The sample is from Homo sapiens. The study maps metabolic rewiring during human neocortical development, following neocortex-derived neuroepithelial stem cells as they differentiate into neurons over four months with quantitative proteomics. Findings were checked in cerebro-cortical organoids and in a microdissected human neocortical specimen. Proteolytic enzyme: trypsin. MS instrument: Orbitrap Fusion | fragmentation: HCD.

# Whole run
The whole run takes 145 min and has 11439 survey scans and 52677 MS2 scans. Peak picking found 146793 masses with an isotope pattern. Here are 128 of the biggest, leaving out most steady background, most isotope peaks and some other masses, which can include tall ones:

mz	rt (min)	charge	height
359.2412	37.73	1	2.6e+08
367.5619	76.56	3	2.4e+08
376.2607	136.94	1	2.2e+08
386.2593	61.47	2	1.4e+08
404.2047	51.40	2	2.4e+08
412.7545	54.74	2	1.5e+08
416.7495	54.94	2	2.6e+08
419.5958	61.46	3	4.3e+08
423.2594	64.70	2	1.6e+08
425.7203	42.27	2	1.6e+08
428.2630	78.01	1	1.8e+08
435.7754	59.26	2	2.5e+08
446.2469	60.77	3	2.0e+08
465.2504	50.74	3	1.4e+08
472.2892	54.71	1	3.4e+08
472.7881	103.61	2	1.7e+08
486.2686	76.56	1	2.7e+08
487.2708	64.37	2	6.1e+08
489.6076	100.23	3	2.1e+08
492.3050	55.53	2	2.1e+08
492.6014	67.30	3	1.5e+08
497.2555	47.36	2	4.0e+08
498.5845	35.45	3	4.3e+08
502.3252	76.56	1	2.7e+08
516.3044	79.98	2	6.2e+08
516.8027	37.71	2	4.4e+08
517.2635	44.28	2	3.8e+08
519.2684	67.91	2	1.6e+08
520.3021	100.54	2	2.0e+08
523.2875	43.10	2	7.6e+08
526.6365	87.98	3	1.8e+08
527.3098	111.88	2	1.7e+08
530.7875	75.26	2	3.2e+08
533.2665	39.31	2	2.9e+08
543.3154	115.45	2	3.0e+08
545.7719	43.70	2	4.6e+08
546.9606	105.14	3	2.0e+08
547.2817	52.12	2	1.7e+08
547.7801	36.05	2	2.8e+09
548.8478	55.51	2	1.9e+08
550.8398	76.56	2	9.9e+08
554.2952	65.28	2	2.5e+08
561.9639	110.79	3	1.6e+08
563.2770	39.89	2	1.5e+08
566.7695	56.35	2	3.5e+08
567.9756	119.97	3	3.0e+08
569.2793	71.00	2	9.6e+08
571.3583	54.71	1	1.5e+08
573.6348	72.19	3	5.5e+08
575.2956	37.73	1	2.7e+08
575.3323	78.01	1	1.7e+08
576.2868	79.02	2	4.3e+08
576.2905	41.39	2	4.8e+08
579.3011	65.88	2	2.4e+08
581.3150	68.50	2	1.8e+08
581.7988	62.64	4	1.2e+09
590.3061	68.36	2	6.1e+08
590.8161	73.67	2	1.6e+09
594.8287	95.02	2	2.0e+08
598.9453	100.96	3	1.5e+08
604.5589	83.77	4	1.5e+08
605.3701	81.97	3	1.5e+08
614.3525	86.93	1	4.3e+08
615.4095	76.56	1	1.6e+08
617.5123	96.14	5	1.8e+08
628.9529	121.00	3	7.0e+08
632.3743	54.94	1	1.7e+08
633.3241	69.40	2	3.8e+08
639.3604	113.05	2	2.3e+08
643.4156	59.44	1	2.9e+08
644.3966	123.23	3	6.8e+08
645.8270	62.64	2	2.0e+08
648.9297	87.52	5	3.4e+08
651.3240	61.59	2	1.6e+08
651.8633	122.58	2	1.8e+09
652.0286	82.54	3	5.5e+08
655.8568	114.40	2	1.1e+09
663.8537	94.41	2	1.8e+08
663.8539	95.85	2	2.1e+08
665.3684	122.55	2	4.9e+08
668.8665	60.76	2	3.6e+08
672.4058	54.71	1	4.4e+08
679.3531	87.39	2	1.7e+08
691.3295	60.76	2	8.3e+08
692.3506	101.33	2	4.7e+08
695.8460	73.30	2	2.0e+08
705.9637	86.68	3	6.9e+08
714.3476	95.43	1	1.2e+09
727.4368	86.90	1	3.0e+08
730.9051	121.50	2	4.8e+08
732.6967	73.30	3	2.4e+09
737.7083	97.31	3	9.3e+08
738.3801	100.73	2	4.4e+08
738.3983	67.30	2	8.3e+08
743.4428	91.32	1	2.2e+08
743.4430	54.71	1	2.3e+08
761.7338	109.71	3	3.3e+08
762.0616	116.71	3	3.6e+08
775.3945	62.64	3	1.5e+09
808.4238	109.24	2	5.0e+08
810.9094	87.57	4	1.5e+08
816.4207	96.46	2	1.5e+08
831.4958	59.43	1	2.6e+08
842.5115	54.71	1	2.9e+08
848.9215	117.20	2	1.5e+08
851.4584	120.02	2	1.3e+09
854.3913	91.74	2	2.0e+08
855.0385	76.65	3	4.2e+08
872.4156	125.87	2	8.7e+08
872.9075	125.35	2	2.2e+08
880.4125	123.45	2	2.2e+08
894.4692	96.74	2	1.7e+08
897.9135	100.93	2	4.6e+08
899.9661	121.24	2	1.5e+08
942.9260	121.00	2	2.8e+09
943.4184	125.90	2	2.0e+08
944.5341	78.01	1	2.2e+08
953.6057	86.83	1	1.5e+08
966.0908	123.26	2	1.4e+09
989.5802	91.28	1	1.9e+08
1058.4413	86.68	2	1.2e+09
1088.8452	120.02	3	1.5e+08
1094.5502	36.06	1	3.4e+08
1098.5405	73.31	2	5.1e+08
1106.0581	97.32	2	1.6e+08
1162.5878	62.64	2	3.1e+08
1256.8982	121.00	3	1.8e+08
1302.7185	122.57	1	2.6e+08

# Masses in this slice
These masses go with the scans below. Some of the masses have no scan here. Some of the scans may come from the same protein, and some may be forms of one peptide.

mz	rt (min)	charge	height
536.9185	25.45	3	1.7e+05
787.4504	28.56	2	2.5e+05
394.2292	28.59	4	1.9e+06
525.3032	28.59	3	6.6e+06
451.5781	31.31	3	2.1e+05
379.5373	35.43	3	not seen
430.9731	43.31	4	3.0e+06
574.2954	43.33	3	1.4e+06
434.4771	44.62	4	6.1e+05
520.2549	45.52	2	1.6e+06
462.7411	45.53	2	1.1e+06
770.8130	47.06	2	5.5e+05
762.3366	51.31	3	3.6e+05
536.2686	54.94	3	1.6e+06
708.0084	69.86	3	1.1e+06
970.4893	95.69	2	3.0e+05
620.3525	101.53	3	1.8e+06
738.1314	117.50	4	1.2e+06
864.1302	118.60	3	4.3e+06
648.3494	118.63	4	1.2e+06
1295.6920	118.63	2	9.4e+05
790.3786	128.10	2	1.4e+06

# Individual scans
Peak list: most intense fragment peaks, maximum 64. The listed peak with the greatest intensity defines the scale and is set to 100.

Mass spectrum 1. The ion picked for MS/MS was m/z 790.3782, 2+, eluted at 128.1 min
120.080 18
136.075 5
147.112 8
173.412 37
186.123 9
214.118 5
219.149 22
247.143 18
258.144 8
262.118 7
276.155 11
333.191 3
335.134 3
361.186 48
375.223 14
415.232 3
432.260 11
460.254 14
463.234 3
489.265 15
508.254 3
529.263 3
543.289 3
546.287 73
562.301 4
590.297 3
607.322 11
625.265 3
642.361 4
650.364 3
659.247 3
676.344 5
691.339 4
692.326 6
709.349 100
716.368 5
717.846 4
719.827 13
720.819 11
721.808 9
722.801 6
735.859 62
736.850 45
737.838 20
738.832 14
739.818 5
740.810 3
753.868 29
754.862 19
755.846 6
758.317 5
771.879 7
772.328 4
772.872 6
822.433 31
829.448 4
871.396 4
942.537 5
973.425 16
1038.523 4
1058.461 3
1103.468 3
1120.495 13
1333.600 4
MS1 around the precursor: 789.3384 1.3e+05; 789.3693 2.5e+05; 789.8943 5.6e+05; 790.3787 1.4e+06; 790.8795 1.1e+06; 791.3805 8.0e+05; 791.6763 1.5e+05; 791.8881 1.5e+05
Matched peaks: 120.080: F immonium | 136.075: Y immonium | 147.112: y1 | 186.123: internal NV-28 | 214.118: internal NV | 219.149: a2 | 247.143: b2 | 258.144: y2-18 | 262.118: internal FN | 276.155: y2 | 333.191: a3 | 335.134: internal YGN | 361.186: b3 | 375.223: y3 | 432.260: a4 | 460.254: b4 | 489.265: y4 | 508.254: internal FNVF | 529.263: y5-17 | 546.287: y5 | 590.297: b5-17 | 607.322: b5 | 691.339: y6-18 | 692.326: y6-17 | 709.349: y6 | 758.317: b6 | 822.433: y7 | 871.396: b7 | 973.425: y8 | 1103.468: y9-17 | 1120.495: y9 | 1333.600: y11
Possible peptides:
1) VFNVFC[Trioxidation]LYGNVEK (90%)
From: Heterogeneous nuclear ribonucleoprotein L (HNRNPL, P14866)

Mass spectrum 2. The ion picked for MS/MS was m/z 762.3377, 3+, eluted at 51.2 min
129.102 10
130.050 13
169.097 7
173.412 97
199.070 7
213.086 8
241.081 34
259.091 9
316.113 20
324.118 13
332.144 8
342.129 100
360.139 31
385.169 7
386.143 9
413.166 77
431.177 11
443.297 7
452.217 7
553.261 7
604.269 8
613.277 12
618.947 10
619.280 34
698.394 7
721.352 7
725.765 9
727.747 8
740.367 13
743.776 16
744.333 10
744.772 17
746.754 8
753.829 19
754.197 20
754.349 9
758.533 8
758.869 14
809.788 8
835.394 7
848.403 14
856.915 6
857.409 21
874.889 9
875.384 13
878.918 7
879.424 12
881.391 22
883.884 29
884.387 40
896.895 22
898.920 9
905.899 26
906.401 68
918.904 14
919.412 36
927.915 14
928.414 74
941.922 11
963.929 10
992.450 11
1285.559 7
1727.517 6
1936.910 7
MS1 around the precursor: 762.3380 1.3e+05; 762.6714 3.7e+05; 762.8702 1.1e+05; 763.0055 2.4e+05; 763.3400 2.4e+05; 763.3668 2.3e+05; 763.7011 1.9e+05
Matched peaks: 129.102: y1-18 | 213.086: b2-18 | 332.144: a3 | 342.129: b3-18 | 360.139: b3 | 881.391: y8 | 898.920: y16^2
Possible peptides:
1) ETEQPEETFPNTETNGEFGK picked at isotope +1 (50%)
From: Heterogeneous nuclear ribonucleoprotein K (HNRNPK, P61978), if the peptide is right

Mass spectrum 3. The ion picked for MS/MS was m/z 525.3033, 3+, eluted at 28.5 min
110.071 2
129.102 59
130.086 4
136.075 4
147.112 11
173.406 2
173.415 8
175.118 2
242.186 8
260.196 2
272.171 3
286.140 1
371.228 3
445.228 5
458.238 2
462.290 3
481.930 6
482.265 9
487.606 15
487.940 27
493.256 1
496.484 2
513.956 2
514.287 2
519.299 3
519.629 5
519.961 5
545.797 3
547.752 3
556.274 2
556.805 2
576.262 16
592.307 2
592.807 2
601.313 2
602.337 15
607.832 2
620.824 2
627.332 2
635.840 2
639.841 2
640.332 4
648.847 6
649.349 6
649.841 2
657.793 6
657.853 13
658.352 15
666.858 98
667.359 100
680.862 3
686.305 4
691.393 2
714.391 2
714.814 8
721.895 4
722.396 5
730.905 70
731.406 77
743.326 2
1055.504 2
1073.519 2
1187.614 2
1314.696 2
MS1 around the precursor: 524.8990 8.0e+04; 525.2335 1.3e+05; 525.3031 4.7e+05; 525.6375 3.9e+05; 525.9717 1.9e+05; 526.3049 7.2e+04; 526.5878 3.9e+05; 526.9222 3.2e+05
Matched peaks: 129.102: y1-18 | 130.086: y1-17 | 147.112: y1 | 242.186: b2 | 260.196: y2 | 371.228: b3 | 462.290: y4 | 487.606: y12^3 | 487.940: y12^3 13C | 519.299: precursor-18^3 | 519.629: precursor-17^3 | 519.961: precursor-17^3 13C | 545.797: y9^2 | 556.805: b9^2 | 602.337: y10^2 | 648.847: b11-18^2 | 649.349: b11-18^2 13C | 657.853: b11^2 | 658.352: b11^2 13C | 666.858: y11^2 | 667.359: y11^2 13C | 691.393: y6 | 714.391: b12^2 | 721.895: y12-18^2 | 722.396: y12-17^2 | 730.905: y12^2 | 731.406: y12^2 13C | 1314.696: b11
Possible peptides:
1) IKELRENTQTTIK (99%)
From: Heterogeneous nuclear ribonucleoprotein K (HNRNPK, P61978)

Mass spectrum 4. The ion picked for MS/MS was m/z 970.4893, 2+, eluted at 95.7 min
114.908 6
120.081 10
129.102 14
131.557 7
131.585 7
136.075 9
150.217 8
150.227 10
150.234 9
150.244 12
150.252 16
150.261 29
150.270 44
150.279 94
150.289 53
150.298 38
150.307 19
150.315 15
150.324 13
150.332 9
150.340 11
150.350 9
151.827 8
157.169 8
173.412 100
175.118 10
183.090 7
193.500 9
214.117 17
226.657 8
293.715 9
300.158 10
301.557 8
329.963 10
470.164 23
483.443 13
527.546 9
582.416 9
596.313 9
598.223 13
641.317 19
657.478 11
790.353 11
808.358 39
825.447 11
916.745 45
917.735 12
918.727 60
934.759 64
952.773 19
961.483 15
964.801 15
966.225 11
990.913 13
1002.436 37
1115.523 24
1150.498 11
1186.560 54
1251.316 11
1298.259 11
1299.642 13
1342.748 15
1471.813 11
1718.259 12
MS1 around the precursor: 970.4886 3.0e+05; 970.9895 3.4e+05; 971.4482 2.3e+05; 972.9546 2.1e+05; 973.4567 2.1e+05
Matched peaks: 175.118: y1 | 214.117: b2 | 470.164: y4 | 598.223: y6 | 641.317: b7 | 790.353: y8-18 | 808.358: y8 | 825.447: b9 | 961.483: precursor-18^2 | 1002.436: y10 | 1115.523: y11 | 1186.560: y12 | 1299.642: y13 | 1342.748: b14
Possible peptides:
1) VNIEGGAIALGHPLGASGC[Trioxidation]R (40%)
From: Acetyl-CoA acetyltransferase, cytosolic (ACAT2, Q9BWD1), if the peptide is right

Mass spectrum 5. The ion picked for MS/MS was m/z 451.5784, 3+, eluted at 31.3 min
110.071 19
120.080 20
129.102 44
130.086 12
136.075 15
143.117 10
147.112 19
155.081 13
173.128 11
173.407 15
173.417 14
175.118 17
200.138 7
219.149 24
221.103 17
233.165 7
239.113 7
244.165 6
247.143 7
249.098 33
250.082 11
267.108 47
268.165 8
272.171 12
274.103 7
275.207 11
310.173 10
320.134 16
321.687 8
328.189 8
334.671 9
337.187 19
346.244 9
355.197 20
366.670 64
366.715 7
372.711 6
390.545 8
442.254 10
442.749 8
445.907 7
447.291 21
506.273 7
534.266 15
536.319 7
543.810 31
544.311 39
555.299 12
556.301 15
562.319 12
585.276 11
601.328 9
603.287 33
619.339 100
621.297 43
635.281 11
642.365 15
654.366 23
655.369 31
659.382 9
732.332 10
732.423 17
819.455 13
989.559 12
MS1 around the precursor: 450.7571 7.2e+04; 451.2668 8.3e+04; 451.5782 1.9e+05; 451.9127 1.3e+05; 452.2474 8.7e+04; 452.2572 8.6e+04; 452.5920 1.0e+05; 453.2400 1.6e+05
Matched peaks: 110.071: H immonium | 129.102: y1-18 | 130.086: y1-17 | 147.112: y1 | 155.081: internal PG | 200.138: internal AK | 239.113: a2 | 249.098: b2-18 | 267.108: b2 | 268.165: internal PGL | 274.103: internal GDT | 275.207: y2 | 310.173: y6^2 | 346.244: y3 | 355.197: internal PGLS | 366.715: y7^2 | 447.291: y4 | 506.273: a5 | 534.266: b5 | 543.810: y11^2 | 544.311: y5-18 | 562.319: y5 | 601.328: y6-18 | 603.287: b6-18 | 619.339: y6 | 621.297: b6 | 732.423: y7 | 819.455: y8 | 989.559: y10
Possible peptides:
1) EHPGLSIGDTAKK (99%)
From: High mobility group protein B2 (HMGB2, P26583)

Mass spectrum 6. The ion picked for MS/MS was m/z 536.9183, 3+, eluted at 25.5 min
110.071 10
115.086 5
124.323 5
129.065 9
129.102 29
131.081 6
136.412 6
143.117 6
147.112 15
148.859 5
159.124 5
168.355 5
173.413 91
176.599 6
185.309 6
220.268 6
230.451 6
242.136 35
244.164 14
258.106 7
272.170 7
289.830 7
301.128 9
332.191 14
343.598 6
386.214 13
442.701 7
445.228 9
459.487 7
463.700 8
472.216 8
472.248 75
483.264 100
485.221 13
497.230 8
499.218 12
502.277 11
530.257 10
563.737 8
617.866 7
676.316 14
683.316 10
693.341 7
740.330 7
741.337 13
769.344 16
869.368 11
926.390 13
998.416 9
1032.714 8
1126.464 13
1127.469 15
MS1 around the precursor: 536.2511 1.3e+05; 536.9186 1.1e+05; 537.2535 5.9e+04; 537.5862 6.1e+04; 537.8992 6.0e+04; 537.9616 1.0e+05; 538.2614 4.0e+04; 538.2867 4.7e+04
Matched peaks: 129.065: b2 | 242.136: y5^2 | 258.106: b3 | 386.214: y4 | 463.700: b10^2 | 483.264: y5 | 499.218: b11^2 | 563.737: b12^2 | 676.316: y14^2 | 683.316: b7 | 740.330: b8 | 769.344: y16^2 | 869.368: b9 | 926.390: b10 | 1126.464: b12 | 1127.469: b12 13C
Possible peptides:
1) AGEGRPN[Deamidated]GEGAEPGPGR (90%)
From: Zinc finger protein 219 (ZNF219, Q9P2Y4)

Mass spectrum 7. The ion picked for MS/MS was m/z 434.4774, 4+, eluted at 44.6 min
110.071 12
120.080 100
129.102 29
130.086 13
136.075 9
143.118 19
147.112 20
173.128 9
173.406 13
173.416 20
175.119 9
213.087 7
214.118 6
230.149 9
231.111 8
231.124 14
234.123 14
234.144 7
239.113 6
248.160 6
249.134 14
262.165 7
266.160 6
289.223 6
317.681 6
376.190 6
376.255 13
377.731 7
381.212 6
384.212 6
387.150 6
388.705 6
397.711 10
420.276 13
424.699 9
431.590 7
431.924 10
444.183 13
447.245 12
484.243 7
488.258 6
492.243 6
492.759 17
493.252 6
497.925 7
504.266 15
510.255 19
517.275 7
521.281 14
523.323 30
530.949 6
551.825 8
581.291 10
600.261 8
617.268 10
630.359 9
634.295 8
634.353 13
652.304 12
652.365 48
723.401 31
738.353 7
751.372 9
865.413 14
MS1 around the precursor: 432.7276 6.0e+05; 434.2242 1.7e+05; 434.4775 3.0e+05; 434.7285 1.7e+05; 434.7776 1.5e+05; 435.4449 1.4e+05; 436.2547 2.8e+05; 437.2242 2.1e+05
Matched peaks: 110.071: H immonium | 120.080: F immonium | 129.102: y1-18 | 130.086: y1-17 | 147.112: y1 | 213.087: internal PD | 214.118: internal VN | 230.149: internal SK[Methyl] | 231.111: b4-17^2 | 249.134: b2-17 | 262.165: y4^2 | 266.160: b2 | 289.223: y2 | 317.681: y5-18^2 | 376.190: b7^2 | 376.255: y3 | 387.150: internal PDSS | 424.699: b8-17^2 | 484.243: y8-17^2 | 492.759: y8^2 | 523.323: y4 | 600.261: internal PDSSVN | 634.295: b6-18 | 634.353: y5-18 | 652.304: b6 | 652.365: y5 | 723.401: y6 | 751.372: b7 | 865.413: b8
Possible peptides:
1) KHPDSSVNFAEFSK[Methyl]K (90%)
From: High mobility group protein B2 (HMGB2, P26583)

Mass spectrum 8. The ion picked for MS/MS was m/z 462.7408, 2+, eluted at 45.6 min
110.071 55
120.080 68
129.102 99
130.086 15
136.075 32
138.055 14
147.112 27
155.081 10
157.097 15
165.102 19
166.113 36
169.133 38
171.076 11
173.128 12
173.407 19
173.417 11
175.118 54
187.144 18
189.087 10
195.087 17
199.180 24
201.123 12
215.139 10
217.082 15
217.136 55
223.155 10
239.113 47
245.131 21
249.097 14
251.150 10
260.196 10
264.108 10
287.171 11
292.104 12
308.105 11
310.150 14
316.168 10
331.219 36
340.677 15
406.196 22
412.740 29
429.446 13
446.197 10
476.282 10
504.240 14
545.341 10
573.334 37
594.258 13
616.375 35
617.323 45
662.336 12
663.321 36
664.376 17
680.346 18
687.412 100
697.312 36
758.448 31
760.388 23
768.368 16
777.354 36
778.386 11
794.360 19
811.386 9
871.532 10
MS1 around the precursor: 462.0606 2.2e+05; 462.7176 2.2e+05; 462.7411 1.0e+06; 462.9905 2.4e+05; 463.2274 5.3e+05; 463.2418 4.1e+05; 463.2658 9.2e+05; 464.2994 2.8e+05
Matched peaks: 136.075: Y immonium | 175.118: y1 | 217.136: a2 | 245.131: b2 | 316.168: b3 | 331.219: y2 | 340.677: y5^2 | 406.196: y6^2 | 594.258: b5 | 662.336: y5-18 | 663.321: y5-17 | 680.346: y5 | 794.360: y6-17 | 811.386: y6
Possible peptides:
1) LMAYDRR (95%)
From: Heterogeneous nuclear ribonucleoprotein K (HNRNPK, P61978)

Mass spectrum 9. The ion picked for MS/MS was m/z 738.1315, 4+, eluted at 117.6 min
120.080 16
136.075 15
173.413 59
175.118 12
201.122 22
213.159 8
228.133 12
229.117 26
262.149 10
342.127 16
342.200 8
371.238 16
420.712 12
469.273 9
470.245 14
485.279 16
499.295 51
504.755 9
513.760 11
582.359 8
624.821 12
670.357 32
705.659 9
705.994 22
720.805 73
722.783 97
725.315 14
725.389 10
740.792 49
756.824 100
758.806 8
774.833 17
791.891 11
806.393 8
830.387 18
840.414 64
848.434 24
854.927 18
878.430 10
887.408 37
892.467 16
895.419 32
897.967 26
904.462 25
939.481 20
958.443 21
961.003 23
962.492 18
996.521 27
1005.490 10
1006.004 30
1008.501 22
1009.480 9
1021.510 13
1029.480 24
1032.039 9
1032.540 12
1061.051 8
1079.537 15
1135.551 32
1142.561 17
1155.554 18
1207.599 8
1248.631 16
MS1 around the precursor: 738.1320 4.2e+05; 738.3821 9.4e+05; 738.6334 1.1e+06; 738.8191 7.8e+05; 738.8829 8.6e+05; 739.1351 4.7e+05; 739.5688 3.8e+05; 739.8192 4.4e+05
Matched peaks: 120.080: F immonium | 175.118: y1 | 201.122: internal TV | 213.159: internal VI | 229.117: internal EV | 342.127: internal PED | 342.200: internal EVI | 371.238: y3 | 420.712: b8^2 | 470.245: b9^2 | 485.279: y4 | 499.295: b5 | 504.755: b10-18^2 | 513.760: b10^2 | 670.357: y6 | 725.389: b7 | 791.891: y15^2 | 830.387: y7 | 840.414: b8 | 848.434: y16^2 | 854.927: b16^2 | 887.408: y8 | 897.967: y17^2 | 904.462: b17^2 | 939.481: b9 | 958.443: y9 | 961.003: b18^2 | 962.492: y18^2 | 996.521: b19^2 | 1006.004: y19^2 | 1008.501: b10-18 | 1009.480: b10-17 | 1029.480: y10 | 1032.039: b20^2 | 1032.540: b20^2 13C | 1142.561: y11 | 1155.554: b11
Possible peptides:
1) RATVAPEDVSEVIFGHVLAAGC[Carbamidomethyl]GQNPVR (99%)
From: Acetyl-CoA acetyltransferase, cytosolic (ACAT2, Q9BWD1)

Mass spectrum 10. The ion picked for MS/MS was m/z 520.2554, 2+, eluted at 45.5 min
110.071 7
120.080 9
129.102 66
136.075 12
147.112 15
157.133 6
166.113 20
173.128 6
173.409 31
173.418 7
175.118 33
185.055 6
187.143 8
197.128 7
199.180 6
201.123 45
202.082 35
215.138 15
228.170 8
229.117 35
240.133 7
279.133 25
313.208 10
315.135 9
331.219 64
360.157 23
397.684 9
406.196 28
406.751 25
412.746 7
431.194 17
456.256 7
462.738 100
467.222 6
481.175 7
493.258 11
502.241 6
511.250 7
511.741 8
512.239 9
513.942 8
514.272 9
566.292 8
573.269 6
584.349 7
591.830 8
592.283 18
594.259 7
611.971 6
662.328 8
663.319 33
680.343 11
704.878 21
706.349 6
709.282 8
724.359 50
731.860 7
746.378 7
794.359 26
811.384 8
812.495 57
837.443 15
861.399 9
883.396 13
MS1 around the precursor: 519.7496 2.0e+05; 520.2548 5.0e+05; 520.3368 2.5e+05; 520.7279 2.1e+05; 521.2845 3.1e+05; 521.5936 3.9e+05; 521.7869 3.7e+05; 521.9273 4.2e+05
Relative to scan 8, this peptide measures about 115.03 Da heavier. The two peak together, so the shorter may have broken off the longer in the ion source. Shared peaks include that scan's y1, y2, y5, y6 and y6^2. Moved by the same mass: scan 8's b2 to 360.157 (b3 here), b3 to 431.194 (b4 here), b5 to 709.282 (b6 here).
Matched peaks: 136.075: Y immonium | 175.118: y1 | 201.123: a2 | 229.117: b2 | 313.208: y2-18 | 331.219: y2 | 360.157: b3 | 397.684: y6-17^2 | 406.196: y6^2 | 431.194: b4 | 462.738: y7^2 | 481.175: internal MAYD | 511.250: precursor-18^2 | 511.741: precursor-17^2 | 512.239: precursor-17^2 13C | 592.283: y4-17 | 594.259: b5 | 662.328: y5-18 | 663.319: y5-17 | 680.343: y5 | 709.282: b6 | 794.359: y6-17 | 811.384: y6
Possible peptides:
1) DLMAYDRR (99%)
From: Heterogeneous nuclear ribonucleoprotein K (HNRNPK, P61978)

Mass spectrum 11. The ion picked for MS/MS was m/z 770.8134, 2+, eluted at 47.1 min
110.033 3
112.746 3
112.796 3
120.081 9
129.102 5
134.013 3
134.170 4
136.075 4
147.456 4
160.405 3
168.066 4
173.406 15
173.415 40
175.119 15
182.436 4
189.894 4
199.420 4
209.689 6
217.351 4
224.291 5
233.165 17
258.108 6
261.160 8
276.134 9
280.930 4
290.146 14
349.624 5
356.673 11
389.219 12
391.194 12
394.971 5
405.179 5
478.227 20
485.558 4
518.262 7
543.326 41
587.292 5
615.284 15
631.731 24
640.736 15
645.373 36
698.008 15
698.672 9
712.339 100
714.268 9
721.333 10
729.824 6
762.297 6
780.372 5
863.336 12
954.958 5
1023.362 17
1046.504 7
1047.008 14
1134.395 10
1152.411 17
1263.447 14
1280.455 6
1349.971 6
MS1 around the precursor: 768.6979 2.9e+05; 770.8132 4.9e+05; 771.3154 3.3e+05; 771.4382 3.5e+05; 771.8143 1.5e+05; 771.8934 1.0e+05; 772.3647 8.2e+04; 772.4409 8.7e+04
Matched peaks: 120.081: F immonium | 175.119: y1 | 233.165: a2 | 258.108: internal QE | 261.160: b2 | 276.134: internal FQ | 290.146: y2 | 356.673: y6^2 | 389.219: b3 | 391.194: y3 | 405.179: internal FQE | 478.227: y4 | 518.262: b4 | 615.284: y5 | 631.731: y10-18^2 | 640.736: y10^2 | 712.339: y6 | 714.268: y11^2 | 762.297: precursor-17^2 | 863.336: y7 | 1023.362: y8 | 1134.395: y9-18 | 1152.411: y9 | 1263.447: y10-17 | 1280.455: y10
Possible peptides:
1) LFQEC[Carbamidomethyl]C[Trioxidation]PHSTDR (90%)
From: Heterogeneous nuclear ribonucleoprotein K (HNRNPK, P61978)

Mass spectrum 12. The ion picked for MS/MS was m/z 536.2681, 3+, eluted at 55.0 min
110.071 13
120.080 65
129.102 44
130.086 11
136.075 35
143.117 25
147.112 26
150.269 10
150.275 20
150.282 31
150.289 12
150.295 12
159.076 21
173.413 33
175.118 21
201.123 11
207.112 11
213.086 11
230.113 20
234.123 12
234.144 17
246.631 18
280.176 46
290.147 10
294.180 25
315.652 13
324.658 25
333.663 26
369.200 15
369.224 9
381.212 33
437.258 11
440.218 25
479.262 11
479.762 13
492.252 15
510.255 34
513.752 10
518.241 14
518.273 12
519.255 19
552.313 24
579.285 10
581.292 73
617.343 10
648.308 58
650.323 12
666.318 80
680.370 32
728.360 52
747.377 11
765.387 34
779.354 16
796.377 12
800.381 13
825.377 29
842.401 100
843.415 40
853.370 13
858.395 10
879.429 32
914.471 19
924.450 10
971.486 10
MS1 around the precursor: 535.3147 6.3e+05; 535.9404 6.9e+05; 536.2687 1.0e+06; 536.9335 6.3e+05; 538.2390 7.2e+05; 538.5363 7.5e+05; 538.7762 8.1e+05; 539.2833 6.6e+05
Matched peaks: 110.071: H immonium | 120.080: F immonium | 129.102: y1-18 | 130.086: y1-17 | 147.112: y1 | 213.086: internal PD | 234.144: y2 | 246.631: b4^2 | 280.176: b2 | 290.147: b5^2 | 324.658: b6-18^2 | 333.663: b6^2 | 381.212: y3 | 440.218: b8^2 | 492.252: b4 | 510.255: y4 | 513.752: b9^2 | 579.285: b5 | 581.292: y5 | 648.308: b6-18 | 666.318: b6 | 728.360: y6 | 747.377: b7-18 | 765.387: b7 | 825.377: y7-17 | 842.401: y7 | 879.429: b8 | 924.450: y8-17
Possible peptides:
1) K[Methyl]HPDSSVNFAEFSK (90%)
From: High mobility group protein B2 (HMGB2, P26583)

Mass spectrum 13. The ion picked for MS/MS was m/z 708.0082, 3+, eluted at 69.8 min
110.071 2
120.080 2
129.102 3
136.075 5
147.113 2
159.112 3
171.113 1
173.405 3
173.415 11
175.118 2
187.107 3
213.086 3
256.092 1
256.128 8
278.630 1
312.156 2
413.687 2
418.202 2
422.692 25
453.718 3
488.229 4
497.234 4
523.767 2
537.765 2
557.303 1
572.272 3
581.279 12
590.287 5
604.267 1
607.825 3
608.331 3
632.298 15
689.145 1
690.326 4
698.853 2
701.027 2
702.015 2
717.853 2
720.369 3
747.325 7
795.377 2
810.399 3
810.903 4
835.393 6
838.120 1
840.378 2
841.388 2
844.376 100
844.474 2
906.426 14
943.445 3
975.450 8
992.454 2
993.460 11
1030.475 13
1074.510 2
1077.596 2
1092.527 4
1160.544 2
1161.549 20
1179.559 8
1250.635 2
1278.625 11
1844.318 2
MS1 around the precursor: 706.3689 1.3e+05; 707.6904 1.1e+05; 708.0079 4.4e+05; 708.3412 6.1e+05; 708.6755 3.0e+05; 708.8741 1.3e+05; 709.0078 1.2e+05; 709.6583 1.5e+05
Matched peaks: 136.075: Y immonium | 159.112: internal SV-28 | 175.118: y1 | 187.107: internal SV | 213.086: internal PD | 312.156: internal VPD | 413.687: y8-18^2 | 418.202: b7^2 | 422.692: y8^2 | 453.718: b8^2 | 488.229: b9-18^2 | 497.234: b9^2 | 537.765: b10-18^2 | 557.303: b5 | 581.279: b11-18^2 | 590.287: b11^2 | 632.298: y6 | 720.369: b6 | 747.325: y7 | 835.393: b7 | 844.376: y8 | 906.426: b8 | 943.445: y9 | 975.450: b9-18 | 993.460: b9 | 1030.475: y10 | 1074.510: b10-18 | 1092.527: b10 | 1161.549: b11-18 | 1179.559: b11 | 1250.635: a12 | 1278.625: b12
Possible peptides:
1) ALRTDYN[Deamidated]ASVSVPDSSGPER (99%)
From: Heterogeneous nuclear ribonucleoprotein K (HNRNPK, P61978)

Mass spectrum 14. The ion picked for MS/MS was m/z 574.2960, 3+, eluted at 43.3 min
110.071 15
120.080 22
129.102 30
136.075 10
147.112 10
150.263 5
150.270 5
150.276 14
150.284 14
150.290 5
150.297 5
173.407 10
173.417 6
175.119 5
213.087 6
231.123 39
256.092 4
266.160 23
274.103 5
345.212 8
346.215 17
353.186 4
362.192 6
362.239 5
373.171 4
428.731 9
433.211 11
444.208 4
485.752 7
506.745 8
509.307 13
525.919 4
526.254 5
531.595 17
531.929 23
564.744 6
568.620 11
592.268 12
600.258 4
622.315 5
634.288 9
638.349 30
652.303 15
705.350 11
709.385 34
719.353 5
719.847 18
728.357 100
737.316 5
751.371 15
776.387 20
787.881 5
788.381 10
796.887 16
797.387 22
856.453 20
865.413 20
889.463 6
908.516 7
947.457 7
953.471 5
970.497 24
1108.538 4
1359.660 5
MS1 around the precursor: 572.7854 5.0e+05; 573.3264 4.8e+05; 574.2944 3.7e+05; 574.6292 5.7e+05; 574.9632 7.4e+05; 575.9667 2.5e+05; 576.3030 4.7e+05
Against scan 7, this peptide measures about 14.01 Da lighter. Recurring here: that scan's b2, b6, b7, b8 and y1. Shifted by that mass, divided by the ion's charge: scan 7's y3 to 362.239, y4 to 509.307, y5 to 638.349, y6 to 709.385, y8^2 to 485.752.
Matched peaks: 110.071: H immonium | 120.080: F immonium | 129.102: y1-18 | 147.112: y1 | 213.087: internal PD | 266.160: b2 | 345.212: y3-17 | 362.239: y3 | 428.731: y7^2 | 433.211: b8^2 | 485.752: y8^2 | 506.745: b9^2 | 509.307: y4 | 531.595: y14^3 | 531.929: y14^3 13C | 568.620: precursor-17^3 | 600.258: internal PDSSVN | 622.315: y11^2 | 634.288: b6-18 | 638.349: y5 | 652.303: b6 | 709.385: y6 | 719.353: y13-18^2 | 719.847: y13-17^2 | 728.357: y13^2 | 751.371: b7 | 787.881: b14^2 | 796.887: y14^2 | 797.387: y14^2 13C | 856.453: y7 | 865.413: b8 | 953.471: y8-17 | 970.497: y8
Possible peptides:
1) KHPDSSVNFAEFSKK (99%)
From: High mobility group protein B2 (HMGB2, P26583)

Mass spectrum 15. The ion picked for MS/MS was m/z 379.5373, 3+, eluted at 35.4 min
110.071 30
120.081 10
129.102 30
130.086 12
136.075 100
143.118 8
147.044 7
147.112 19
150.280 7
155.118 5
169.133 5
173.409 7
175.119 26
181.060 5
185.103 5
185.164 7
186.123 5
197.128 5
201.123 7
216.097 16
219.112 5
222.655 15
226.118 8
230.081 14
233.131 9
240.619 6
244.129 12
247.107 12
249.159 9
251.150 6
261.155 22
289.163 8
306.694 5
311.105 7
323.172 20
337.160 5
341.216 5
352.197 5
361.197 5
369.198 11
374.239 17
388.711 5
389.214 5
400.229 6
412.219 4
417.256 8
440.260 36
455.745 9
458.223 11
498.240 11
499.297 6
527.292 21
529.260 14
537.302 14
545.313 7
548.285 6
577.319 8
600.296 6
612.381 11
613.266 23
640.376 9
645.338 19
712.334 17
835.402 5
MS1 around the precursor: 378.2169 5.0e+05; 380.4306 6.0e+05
Matched peaks: 129.102: y1-18 | 130.086: y1-17 | 136.075: Y immonium | 147.112: y1 | 226.118: b2-18 | 244.129: b2 | 261.155: y2 | 374.239: y3 | 458.223: b4 | 529.260: b5 | 537.302: y4 | 600.296: b6
Possible peptides:
1) KDVDAAYLNK (99%)
From: Keratin, type II cytoskeletal 4 (KRT4, P19013) (or a close relative), a common contaminant

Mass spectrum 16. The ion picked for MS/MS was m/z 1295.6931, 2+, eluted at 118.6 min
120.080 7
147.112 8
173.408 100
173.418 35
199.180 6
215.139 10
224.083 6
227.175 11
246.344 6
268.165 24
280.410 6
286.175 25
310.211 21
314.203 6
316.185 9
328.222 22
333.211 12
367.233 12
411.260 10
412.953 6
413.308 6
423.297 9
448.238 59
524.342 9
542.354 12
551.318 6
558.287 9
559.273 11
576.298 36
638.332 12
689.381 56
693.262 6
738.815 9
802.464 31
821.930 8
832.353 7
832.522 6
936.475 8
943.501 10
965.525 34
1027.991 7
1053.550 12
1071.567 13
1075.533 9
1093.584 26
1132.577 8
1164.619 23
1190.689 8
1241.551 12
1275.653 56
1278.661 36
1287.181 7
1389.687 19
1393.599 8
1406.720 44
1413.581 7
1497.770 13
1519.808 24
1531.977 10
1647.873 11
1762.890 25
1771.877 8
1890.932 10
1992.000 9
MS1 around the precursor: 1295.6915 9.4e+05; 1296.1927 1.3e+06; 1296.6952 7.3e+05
Matched peaks: 147.112: y1 | 199.180: a2 | 215.139: internal IT | 227.175: b2 | 310.211: b3-18 | 316.185: y3-17 | 328.222: b3 | 333.211: y3 | 423.297: b4-18 | 448.238: y4 | 524.342: b5-18 | 542.354: b5 | 558.287: y5-18 | 559.273: y5-17 | 576.298: y5 | 689.381: y6 | 802.464: y7 | 943.501: b9 | 965.525: y8 | 1053.550: b10-18 | 1071.567: b10 | 1075.533: y19^2 | 1093.584: y9 | 1164.619: y10 | 1278.661: y11 | 1287.181: precursor-17^2 | 1389.687: y12-17 | 1406.720: y12 | 1497.770: b14 | 1519.808: y13 | 1647.873: y14 | 1762.890: y15 | 1771.877: b16-17 | 1890.932: y16 | 1992.000: y17
Possible peptides:
1) IITITGTQDQIQNAQYLLQN[Deamidated]SVK (98%)
From: Heterogeneous nuclear ribonucleoprotein K (HNRNPK, P61978)

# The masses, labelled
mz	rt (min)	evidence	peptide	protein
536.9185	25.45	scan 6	AGEGRPN[Deamidated]GEGAEPGPGR	ZNF219
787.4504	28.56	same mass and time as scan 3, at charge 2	IKELRENTQTTIK	HNRNPK
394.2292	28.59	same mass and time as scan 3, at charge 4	IKELRENTQTTIK	HNRNPK
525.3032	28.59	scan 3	IKELRENTQTTIK	HNRNPK
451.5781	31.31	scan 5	EHPGLSIGDTAKK	HMGB2
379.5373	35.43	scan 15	KDVDAAYLNK	KRT4 (or a close relative), a contaminant
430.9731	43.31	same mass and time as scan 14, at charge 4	KHPDSSVNFAEFSKK	HMGB2
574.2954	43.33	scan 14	KHPDSSVNFAEFSKK	HMGB2
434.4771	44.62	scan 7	KHPDSSVNFAEFSK[Methyl]K	HMGB2
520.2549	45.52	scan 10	DLMAYDRR	HNRNPK
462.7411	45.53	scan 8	LMAYDRR	HNRNPK
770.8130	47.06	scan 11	LFQEC[Carbamidomethyl]C[Trioxidation]PHSTDR	HNRNPK
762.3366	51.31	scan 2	ETEQPEETFPNTETNGEFGK picked at isotope +1 (uncertain)	HNRNPK, if the peptide is right
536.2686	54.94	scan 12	K[Methyl]HPDSSVNFAEFSK	HMGB2
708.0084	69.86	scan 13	ALRTDYN[Deamidated]ASVSVPDSSGPER	HNRNPK
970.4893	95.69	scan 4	VNIEGGAIALGHPLGASGC[Trioxidation]R (only a guess)	ACAT2, if the peptide is right
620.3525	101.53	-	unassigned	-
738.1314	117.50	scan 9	RATVAPEDVSEVIFGHVLAAGC[Carbamidomethyl]GQNPVR	ACAT2
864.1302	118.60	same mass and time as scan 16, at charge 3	IITITGTQDQIQNAQYLLQN[Deamidated]SVK	HNRNPK
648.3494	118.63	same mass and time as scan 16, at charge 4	IITITGTQDQIQNAQYLLQN[Deamidated]SVK	HNRNPK
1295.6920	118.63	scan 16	IITITGTQDQIQNAQYLLQN[Deamidated]SVK	HNRNPK
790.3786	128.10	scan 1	VFNVFC[Trioxidation]LYGNVEK	HNRNPL

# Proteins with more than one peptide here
- Scans 3, 8, 10, 11, 13 and 16: 6 peptides of Heterogeneous nuclear ribonucleoprotein K (HNRNPK, P61978). These scans cover residues 67-86, 167-191, 319-326 and 434-456 of its 463 residues. Scan 2 may belong here too.
- Scans 5, 7, 12 and 14: 3 peptides of High mobility group protein B2 (HMGB2, P26583). These scans cover residues 30-44 and 116-128 of its 209 residues.